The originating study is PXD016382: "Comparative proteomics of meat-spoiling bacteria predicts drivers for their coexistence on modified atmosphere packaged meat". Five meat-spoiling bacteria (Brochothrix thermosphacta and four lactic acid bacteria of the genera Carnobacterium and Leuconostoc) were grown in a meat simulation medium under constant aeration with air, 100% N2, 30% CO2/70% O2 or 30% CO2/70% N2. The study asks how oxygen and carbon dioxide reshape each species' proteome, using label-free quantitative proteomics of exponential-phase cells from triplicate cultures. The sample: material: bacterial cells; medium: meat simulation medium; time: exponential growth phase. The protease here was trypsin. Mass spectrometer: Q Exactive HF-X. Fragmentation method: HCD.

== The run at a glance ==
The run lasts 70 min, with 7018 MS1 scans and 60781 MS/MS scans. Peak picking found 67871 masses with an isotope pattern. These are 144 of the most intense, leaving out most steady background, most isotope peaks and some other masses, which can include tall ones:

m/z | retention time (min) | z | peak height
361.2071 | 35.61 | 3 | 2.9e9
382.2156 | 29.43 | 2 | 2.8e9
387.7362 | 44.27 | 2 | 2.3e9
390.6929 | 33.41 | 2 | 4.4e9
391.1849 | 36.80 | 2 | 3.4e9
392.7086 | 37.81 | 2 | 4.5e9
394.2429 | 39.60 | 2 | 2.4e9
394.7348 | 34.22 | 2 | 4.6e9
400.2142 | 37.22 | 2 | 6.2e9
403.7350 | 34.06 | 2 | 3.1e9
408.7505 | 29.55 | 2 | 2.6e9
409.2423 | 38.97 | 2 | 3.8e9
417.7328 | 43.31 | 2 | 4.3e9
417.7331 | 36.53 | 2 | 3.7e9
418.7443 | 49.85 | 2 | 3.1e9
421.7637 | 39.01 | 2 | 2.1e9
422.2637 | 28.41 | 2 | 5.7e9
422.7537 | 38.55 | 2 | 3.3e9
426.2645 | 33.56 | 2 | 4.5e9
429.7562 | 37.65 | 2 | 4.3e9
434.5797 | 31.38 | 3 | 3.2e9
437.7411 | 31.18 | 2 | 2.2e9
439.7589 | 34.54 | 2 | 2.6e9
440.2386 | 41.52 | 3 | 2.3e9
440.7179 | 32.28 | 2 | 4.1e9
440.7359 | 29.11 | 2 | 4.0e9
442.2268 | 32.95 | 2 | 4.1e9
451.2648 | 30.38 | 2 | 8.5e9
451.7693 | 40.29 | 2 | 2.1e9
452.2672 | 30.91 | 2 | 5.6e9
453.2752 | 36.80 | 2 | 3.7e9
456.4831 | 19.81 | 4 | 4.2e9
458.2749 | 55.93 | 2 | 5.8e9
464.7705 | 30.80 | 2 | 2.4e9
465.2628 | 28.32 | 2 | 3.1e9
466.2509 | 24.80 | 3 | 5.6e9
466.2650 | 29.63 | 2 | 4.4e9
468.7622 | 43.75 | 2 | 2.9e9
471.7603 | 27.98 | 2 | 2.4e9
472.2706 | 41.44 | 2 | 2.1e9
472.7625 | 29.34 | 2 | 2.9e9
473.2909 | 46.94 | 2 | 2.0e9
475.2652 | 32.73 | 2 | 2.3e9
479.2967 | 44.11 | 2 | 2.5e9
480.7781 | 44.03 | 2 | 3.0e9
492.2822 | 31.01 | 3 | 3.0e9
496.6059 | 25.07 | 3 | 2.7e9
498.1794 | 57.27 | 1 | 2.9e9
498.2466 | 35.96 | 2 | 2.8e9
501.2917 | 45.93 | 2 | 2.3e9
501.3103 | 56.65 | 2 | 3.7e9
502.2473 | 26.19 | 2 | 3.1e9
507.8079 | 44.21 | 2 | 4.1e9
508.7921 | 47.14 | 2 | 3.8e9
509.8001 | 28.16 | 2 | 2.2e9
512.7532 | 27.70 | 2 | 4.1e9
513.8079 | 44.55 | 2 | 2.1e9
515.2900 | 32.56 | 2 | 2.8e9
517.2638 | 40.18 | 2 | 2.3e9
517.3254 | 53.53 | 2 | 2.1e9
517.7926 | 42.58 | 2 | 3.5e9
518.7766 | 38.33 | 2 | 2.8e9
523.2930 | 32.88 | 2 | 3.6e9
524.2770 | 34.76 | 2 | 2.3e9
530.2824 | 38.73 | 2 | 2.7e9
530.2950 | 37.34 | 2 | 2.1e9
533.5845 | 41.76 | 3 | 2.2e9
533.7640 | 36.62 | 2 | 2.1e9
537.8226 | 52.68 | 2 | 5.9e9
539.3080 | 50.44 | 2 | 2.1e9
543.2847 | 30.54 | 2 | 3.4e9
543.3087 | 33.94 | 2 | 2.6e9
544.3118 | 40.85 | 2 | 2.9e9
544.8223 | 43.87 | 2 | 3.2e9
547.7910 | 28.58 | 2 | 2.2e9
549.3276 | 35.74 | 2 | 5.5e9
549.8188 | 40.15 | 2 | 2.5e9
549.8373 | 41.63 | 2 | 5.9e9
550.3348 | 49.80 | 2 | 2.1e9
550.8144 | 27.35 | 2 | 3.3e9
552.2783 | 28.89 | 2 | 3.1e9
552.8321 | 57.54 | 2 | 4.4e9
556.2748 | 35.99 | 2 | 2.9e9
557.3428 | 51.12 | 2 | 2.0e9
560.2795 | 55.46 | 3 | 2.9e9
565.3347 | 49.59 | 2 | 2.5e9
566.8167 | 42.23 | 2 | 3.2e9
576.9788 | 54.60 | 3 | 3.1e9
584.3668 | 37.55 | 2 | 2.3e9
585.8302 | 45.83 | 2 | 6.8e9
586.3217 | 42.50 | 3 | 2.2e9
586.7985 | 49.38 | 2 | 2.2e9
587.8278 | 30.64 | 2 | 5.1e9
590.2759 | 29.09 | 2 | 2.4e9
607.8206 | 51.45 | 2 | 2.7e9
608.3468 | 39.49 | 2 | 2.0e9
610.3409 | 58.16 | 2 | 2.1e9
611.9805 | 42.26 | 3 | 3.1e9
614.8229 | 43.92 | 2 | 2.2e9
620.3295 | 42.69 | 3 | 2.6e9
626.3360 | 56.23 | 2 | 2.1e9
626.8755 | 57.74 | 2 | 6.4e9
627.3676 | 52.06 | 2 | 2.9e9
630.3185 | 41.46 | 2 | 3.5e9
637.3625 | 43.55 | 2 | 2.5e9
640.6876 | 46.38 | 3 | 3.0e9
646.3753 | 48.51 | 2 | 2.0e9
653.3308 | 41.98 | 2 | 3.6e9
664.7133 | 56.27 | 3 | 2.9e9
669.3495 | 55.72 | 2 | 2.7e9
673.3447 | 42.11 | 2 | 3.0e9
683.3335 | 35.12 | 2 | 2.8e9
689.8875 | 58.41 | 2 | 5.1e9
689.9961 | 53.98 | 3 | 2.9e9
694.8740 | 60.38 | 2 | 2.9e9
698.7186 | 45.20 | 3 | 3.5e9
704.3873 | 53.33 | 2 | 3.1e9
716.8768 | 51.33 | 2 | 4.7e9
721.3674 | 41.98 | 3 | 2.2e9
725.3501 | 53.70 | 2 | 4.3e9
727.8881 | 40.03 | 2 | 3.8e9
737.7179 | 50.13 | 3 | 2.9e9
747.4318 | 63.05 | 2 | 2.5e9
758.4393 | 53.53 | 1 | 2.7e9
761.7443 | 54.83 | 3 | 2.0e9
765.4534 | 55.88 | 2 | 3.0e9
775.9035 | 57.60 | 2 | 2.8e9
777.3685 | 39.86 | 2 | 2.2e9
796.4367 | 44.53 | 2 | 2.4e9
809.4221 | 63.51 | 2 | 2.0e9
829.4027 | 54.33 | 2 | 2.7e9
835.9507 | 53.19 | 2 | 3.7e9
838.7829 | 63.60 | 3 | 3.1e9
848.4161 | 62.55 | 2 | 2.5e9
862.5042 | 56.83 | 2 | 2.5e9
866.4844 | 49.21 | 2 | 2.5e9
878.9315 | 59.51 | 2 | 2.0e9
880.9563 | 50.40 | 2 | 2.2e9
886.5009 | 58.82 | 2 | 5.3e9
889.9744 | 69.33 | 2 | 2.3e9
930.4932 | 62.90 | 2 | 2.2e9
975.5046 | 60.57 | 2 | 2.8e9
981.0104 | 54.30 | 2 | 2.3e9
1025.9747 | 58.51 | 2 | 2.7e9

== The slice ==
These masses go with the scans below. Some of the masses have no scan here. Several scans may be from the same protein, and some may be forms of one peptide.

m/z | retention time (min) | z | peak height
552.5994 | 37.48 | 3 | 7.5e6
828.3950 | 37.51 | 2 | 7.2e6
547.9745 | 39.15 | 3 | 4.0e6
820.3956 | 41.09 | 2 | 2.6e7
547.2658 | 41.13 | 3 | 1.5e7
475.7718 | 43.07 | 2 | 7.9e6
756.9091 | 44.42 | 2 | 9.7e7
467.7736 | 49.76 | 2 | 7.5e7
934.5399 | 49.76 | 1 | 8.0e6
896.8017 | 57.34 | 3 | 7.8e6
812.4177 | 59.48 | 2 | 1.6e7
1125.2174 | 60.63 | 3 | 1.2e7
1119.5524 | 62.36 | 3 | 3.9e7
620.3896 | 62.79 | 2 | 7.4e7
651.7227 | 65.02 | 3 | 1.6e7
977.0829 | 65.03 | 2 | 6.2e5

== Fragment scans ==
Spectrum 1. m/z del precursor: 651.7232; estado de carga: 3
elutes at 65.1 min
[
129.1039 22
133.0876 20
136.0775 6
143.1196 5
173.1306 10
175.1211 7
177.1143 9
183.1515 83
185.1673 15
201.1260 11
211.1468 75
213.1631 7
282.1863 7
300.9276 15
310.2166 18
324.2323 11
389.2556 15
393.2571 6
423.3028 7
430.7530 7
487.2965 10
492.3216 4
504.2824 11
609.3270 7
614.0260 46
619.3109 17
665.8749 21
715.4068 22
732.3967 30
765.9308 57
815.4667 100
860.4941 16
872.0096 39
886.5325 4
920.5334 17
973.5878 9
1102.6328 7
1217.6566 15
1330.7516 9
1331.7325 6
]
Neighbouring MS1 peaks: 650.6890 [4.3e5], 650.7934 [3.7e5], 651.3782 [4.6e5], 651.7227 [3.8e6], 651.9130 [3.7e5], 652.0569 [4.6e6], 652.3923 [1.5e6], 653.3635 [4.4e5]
Assigned peaks:
  173.1306 internal VT-CO
  175.1211 y1
  183.1515 a2
  185.1673 internal IV-CO
  201.1260 internal VT
  211.1468 b2
  213.1631 internal IV
  310.2166 internal PIV
  324.2323 b3
  389.2556 y3
  423.3028 b4
  430.7530 y7++
  487.2965 y8++
  504.2824 y4
  609.3270 y10++
  614.0260 y16+++
  619.3109 y5
  665.8749 y11++
  715.4068 y12++
  732.3967 y6
  765.9308 y13++
  815.4667 y14++
  860.4941 y7
  872.0096 y15++
  920.5334 y16++
  973.5878 y8
  1102.6328 y9
  1217.6566 y10
  1330.7516 y11
Best candidate: LPIVTVLDELKIDDLTR
Confidence in the match: confident
Also possible: none

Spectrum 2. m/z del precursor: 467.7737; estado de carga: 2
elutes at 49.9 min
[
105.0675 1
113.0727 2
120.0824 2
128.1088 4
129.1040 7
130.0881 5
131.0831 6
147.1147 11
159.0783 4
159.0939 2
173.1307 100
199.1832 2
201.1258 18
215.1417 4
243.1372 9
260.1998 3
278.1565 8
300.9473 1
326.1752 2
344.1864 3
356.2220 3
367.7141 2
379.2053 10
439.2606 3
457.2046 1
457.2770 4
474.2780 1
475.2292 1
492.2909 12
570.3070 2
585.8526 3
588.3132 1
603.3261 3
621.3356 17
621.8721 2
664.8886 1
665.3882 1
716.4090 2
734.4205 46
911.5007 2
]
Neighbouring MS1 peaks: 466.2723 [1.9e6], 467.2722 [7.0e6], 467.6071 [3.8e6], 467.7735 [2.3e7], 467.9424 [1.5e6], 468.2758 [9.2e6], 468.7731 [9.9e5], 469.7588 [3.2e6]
Assigned peaks:
  129.1040 y1-H2O
  130.0881 y1-NH3
  147.1147 y1
  173.1307 a2
  201.1258 b2
  215.1417 internal LT
  243.1372 internal IE
  278.1565 y2
  326.1752 internal ELT-H2O
  344.1864 internal ELT
  356.2220 internal IIE
  367.7141 y6++
  379.2053 y3
  474.2780 y4-H2O
  475.2292 internal ELTM
  492.2909 y4
  603.3261 y5-H2O
  621.3356 y5
  716.4090 y6-H2O
  734.4205 y6
Best candidate: SIIELTMK
Confidence in the match: confident
Also possible: none

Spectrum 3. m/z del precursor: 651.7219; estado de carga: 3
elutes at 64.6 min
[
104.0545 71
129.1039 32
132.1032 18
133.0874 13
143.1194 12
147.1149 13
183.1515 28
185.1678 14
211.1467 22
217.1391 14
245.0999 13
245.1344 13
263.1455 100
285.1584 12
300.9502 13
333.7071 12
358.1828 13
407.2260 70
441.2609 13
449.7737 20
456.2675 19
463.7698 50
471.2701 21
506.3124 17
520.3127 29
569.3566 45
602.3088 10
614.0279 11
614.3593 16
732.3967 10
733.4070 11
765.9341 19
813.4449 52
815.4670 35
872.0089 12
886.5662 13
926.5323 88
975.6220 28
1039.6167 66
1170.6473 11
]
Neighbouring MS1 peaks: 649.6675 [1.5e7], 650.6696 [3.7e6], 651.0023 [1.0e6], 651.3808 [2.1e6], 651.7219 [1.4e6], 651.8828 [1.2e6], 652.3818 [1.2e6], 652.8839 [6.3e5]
The same precursor as scan 1. Shared peaks include that scan's b2, y6, y13++, y14++, y15++ and y16+++.
Assigned peaks:
  183.1515 a2
  211.1467 b2
  614.0279 y16+++
  614.3593 y16+++ iso1
  732.3967 y6
  765.9341 y13++
  815.4670 y14++
  872.0089 y15++
Best candidate: LPIVTVLDELKIDDLTR
Confidence in the match: fairly confident
Also possible: none
Further peaks fit a co-eluting peptide: KPMVLPM(+15.99)LIMI (2+), giving y1 132.1032, y2 263.1455, b4 456.2675, b5 569.3566, y6 733.4070, b7 813.4449, b8 926.5323, b9 1039.6167

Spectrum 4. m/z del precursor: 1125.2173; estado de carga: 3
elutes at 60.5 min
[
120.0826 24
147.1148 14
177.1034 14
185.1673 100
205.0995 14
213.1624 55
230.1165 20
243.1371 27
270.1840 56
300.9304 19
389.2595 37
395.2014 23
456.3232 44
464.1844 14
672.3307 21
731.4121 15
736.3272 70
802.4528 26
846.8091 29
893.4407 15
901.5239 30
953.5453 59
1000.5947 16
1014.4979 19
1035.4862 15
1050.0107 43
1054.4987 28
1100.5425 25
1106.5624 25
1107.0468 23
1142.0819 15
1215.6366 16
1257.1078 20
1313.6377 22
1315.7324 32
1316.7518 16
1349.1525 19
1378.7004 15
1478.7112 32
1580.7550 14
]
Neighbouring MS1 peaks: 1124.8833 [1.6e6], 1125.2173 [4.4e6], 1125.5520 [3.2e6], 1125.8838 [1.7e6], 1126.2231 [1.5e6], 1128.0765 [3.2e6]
Assigned peaks:
  120.0826 immonium F
  147.1148 y1
  177.1034 internal GF-CO
  185.1673 a2
  205.0995 internal GF
  213.1624 b2
  243.1371 internal LE
  270.1840 b3
  395.2014 y3
  672.3307 y6-CH4SO
  736.3272 y6
  893.4407 y15++
  1014.4979 y17++
  1050.0107 y18++
  1106.5624 y19++
  1142.0819 y20++
  1313.6377 y23++
  1349.1525 y24++
  1478.7112 y27++
  1580.7550 y29++
Best candidate: VIGFGSDANDNAIALESENILEHVQPEDM(+15.99)TK at M+1
Confidence in the match: fairly confident
Also possible: none

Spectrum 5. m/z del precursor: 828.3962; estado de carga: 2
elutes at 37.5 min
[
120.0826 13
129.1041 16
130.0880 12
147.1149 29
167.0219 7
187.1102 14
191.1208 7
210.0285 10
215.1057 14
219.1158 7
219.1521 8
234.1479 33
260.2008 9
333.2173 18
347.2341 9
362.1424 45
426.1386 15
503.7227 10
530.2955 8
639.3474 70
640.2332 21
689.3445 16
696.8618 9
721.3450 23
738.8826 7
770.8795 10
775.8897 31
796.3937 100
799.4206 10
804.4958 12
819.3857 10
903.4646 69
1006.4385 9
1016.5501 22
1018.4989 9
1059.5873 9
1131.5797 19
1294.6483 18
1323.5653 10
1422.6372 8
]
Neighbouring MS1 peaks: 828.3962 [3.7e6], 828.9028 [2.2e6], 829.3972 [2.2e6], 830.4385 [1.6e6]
Assigned peaks:
  129.1041 y1-H2O
  130.0880 y1-NH3
  147.1149 y1
  187.1102 a2
  215.1057 b2
  234.1479 y2
  333.2173 y3
  362.1424 b3
  426.1386 internal M(+15.99)YD
  640.2332 b5
  689.3445 y12-CH4SO++
  721.3450 y12++
  738.8826 y13-CH4SO++
  770.8795 y13++
  796.3937 parent-CH4SO++
  819.3857 parent-H2O++
  903.4646 y8
  1016.5501 y9
  1131.5797 y10
  1294.6483 y11
  1323.5653 b11
  1422.6372 b12
Best candidate: DVM(+15.99)YDIPSRDDVSK
Confidence in the match: confident
Also possible: none

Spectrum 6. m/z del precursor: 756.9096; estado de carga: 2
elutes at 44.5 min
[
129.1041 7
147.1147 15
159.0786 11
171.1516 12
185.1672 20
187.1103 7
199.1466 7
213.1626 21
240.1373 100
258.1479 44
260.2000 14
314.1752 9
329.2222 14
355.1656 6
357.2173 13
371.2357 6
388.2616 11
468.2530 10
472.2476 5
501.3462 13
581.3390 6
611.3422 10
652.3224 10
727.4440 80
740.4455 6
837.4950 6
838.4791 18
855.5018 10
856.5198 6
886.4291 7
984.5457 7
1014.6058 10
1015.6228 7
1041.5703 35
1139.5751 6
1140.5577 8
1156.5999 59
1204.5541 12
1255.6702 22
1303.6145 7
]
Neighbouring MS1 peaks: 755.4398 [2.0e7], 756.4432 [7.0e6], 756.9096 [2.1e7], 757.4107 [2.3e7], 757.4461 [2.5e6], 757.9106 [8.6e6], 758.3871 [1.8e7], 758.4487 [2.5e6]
Assigned peaks:
  129.1041 y1-H2O
  147.1147 y1
  159.0786 b2
  171.1516 internal VV-CO
  187.1103 internal SV
  199.1466 internal VV
  240.1373 b3-H2O
  258.1479 b3
  260.2000 y2
  314.1752 internal VVD
  329.2222 a4
  355.1656 internal EQP
  357.2173 b4
  371.2357 y3-NH3
  388.2616 y3
  468.2530 internal QPEL
  472.2476 b5
  501.3462 y4
  581.3390 internal PELQL
  727.4440 y6
  837.4950 y7-H2O
  838.4791 y7-NH3
  855.5018 y7
  984.5457 y8
  1041.5703 y9
  1139.5751 y10-NH3
  1156.5999 y10
  1255.6702 y11
Best candidate: ASVVDGEQPELQLK
Confidence in the match: confident
Also possible: none

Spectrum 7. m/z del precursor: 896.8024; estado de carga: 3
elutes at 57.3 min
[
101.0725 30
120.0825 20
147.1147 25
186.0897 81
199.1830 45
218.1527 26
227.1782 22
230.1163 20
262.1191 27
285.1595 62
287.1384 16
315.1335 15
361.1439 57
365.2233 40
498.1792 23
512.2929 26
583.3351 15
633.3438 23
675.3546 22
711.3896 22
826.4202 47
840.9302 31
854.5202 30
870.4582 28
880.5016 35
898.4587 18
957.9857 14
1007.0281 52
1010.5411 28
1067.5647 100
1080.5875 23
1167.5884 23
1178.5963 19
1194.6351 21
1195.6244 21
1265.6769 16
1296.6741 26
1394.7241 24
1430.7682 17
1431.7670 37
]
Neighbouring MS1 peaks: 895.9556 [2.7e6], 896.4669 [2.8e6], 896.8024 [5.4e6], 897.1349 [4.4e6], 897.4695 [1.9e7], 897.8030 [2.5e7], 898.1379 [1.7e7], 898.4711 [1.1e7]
Assigned peaks:
  120.0825 immonium F
  147.1147 y1
  199.1830 a2
  227.1782 b2
  957.9857 y17++
  1167.5884 y21++
Best candidate: LLQSANFDIDAAQHGIIYVDEIDK
Confidence in the match: tentative
Also possible: none

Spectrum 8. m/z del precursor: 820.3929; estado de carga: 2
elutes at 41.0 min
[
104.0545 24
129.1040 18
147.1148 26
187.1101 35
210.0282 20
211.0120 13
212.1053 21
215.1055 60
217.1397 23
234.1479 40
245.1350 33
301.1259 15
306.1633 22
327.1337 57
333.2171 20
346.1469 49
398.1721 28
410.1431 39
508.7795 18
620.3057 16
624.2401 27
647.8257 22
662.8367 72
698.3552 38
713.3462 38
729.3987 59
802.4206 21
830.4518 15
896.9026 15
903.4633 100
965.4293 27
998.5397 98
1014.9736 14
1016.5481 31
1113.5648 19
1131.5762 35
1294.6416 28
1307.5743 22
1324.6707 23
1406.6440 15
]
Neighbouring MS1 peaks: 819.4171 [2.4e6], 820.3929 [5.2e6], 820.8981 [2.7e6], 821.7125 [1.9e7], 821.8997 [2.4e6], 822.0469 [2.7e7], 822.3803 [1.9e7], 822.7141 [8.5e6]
Compared with scan 5, the neutral mass is about 16.01 Da lighter. Shared peaks include scan 5's b2, y1, y2, y3, y8, y9, y10 and y11. Shifted by that mass, divided by the ion's charge: scan 5's b5 to 624.2401, b11 to 1307.5743, b12 to 1406.6440, y12++ to 713.3462.
Assigned peaks:
  104.0545 immonium M
  129.1040 y1-H2O
  147.1148 y1
  187.1101 a2
  215.1055 b2
  234.1479 y2
  333.2171 y3
  346.1469 b3
  410.1431 internal MYD
  508.7795 y9++
  624.2401 b5
  647.8257 y11++
  713.3462 y12++
  903.4633 y8
  998.5397 y9-H2O
  1016.5481 y9
  1113.5648 y10-H2O
  1131.5762 y10
  1294.6416 y11
  1307.5743 b11
  1406.6440 b12
Best candidate: DVMYDIPSRDDVSK
Confidence in the match: confident
Also possible: none

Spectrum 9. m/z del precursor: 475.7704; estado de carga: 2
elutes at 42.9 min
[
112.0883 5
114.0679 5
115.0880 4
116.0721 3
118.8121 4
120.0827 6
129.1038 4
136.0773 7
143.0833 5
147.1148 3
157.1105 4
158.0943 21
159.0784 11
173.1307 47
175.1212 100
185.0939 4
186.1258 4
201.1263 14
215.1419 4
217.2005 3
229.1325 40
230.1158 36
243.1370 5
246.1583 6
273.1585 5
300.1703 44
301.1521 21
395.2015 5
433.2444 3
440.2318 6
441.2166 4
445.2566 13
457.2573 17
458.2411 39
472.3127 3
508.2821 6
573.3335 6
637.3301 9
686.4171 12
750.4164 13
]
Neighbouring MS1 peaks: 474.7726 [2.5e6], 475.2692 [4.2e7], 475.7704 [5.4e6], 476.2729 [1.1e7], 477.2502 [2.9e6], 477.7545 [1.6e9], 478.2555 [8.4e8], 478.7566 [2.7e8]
Compared with scan 2, this peptide measures about 15.99 Da heavier. Recurring here: scan 2's b2 and y1. Moved by the same mass: scan 2's y3 to 395.2015, y4 to 508.2821, y5 to 637.3301, y6 to 750.4164.
Assigned peaks:
  129.1038 y1-H2O
  147.1148 y1
  173.1307 a2
  201.1263 b2
  395.2015 y3
  508.2821 y4
  573.3335 y5-CH4SO
  637.3301 y5
  686.4171 y6-CH4SO
  750.4164 y6
Best candidate: SIIELTM(+15.99)K
Confidence in the match: confident
Also possible: none

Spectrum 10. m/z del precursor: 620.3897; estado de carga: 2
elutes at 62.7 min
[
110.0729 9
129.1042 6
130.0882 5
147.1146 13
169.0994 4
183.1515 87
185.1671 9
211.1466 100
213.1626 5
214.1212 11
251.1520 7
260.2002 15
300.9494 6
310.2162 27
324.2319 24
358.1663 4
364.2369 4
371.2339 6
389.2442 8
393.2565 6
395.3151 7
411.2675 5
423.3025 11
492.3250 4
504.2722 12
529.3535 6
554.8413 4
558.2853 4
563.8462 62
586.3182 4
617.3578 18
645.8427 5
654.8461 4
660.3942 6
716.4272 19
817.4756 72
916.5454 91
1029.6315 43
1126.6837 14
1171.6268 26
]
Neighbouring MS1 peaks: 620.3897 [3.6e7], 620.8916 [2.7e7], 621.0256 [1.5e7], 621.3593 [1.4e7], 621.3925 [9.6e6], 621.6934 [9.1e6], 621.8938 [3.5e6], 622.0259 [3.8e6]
Compared with scan 1, this peptide measures about 713.38 Da lighter. The peaks in common include that scan's b2, b3 and b4. Shifted by that mass: that scan's y7 to 147.1146 (y1 here), y8 to 260.2002 (y2 here), y9 to 389.2442 (y3 here), y10 to 504.2722 (y4 here), y11 to 617.3578 (y5 here).
Assigned peaks:
  129.1042 y1-H2O
  130.0882 y1-NH3
  147.1146 y1
  183.1515 a2
  185.1671 internal IV-CO
  211.1466 b2
  213.1626 internal IV
  260.2002 y2
  310.2162 internal PIV
  324.2319 b3
  358.1663 internal LDE
  371.2339 y3-H2O
  389.2442 y3
  411.2675 internal PIVT
  423.3025 b4
  504.2722 y4
  554.8413 y10-H2O++
  563.8462 y10++
  617.3578 y5
  716.4272 y6
  817.4756 y7
  916.5454 y8
  1029.6315 y9
  1126.6837 y10
Best candidate: LPIVTVLDELK
Confidence in the match: confident
Also possible: none

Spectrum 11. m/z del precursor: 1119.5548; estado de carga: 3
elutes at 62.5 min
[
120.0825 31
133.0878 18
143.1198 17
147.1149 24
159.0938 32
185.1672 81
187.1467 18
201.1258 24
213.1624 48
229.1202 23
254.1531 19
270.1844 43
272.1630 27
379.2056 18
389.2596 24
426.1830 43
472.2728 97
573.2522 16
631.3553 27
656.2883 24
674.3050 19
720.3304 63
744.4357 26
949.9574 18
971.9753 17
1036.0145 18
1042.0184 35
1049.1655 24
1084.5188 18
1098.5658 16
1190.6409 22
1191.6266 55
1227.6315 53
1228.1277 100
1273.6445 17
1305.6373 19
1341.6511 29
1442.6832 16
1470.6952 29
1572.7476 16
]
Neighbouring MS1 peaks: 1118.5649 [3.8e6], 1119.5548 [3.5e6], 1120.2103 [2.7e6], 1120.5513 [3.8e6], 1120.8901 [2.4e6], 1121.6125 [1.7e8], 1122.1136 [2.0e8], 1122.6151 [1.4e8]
Assigned peaks:
  120.0825 immonium F
  147.1149 y1
  185.1672 a2
  213.1624 b2
  270.1844 b3
  379.2056 y3
  720.3304 y6
  949.9574 y16++
  1042.0184 y18++
  1084.5188 y9
  1098.5658 y19++
  1305.6373 y23++
  1470.6952 y27++
  1572.7476 y29++
Best candidate: VIGFGSDANDNAIALESENILEHVQPEDMTK
Confidence in the match: fairly confident
Also possible: none

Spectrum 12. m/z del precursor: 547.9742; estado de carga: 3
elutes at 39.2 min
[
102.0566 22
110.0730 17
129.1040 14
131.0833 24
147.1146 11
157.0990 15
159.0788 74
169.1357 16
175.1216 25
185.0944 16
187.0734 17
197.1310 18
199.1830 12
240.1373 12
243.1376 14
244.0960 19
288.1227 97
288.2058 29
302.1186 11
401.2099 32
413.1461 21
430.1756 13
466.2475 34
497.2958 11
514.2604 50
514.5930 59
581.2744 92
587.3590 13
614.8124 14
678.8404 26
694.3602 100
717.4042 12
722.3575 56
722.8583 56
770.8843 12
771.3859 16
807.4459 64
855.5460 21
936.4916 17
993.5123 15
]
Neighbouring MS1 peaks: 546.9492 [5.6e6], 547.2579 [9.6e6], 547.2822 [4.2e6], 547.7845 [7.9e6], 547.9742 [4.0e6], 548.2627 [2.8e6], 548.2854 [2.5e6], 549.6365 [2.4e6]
Assigned peaks:
  102.0566 immonium E
  129.1040 y1-H2O
  131.0833 a2
  147.1146 y1
  159.0788 b2
  240.1373 b3-H2O
  855.5460 y7
Best candidate: ASVVDGEQPELQLKK at M+1
Confidence in the match: doubtful
Also possible: none

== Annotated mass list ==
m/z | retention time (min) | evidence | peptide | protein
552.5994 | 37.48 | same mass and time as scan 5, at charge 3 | DVM(+15.99)YDIPSRDDVSK | clpX
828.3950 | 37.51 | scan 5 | DVM(+15.99)YDIPSRDDVSK | clpX
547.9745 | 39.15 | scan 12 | ASVVDGEQPELQLKK at M+1 (only a guess) | clpX, if the peptide is right
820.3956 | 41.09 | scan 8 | DVMYDIPSRDDVSK | clpX
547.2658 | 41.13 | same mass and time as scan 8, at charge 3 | DVMYDIPSRDDVSK | clpX
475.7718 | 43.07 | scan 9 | SIIELTM(+15.99)K | clpX
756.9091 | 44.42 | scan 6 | ASVVDGEQPELQLK | clpX
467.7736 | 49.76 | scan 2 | SIIELTMK | clpX
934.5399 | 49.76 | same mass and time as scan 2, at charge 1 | SIIELTMK | clpX
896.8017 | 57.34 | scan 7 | LLQSANFDIDAAQHGIIYVDEIDK (uncertain) | clpX, if the peptide is right
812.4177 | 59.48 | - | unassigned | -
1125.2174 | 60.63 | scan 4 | VIGFGSDANDNAIALESENILEHVQPEDM(+15.99)TK at M+1 | clpX
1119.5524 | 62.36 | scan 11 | VIGFGSDANDNAIALESENILEHVQPEDMTK | clpX
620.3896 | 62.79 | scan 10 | LPIVTVLDELK | clpX
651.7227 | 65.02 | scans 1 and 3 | LPIVTVLDELKIDDLTR | clpX
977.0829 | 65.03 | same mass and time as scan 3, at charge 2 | LPIVTVLDELKIDDLTR | clpX

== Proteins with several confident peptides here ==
- Scans 1, 2, 3, 4, 5, 6, 8, 9, 10 and 11: 6 peptides of ATP-dependent Clp protease ATP-binding subunit ClpX (clpX, A0AB35FYZ7). These scans cover residues 268-298, 309-325, 375-396 and 402-415 of its 418 residues. Scans 7 and 12 may belong here too.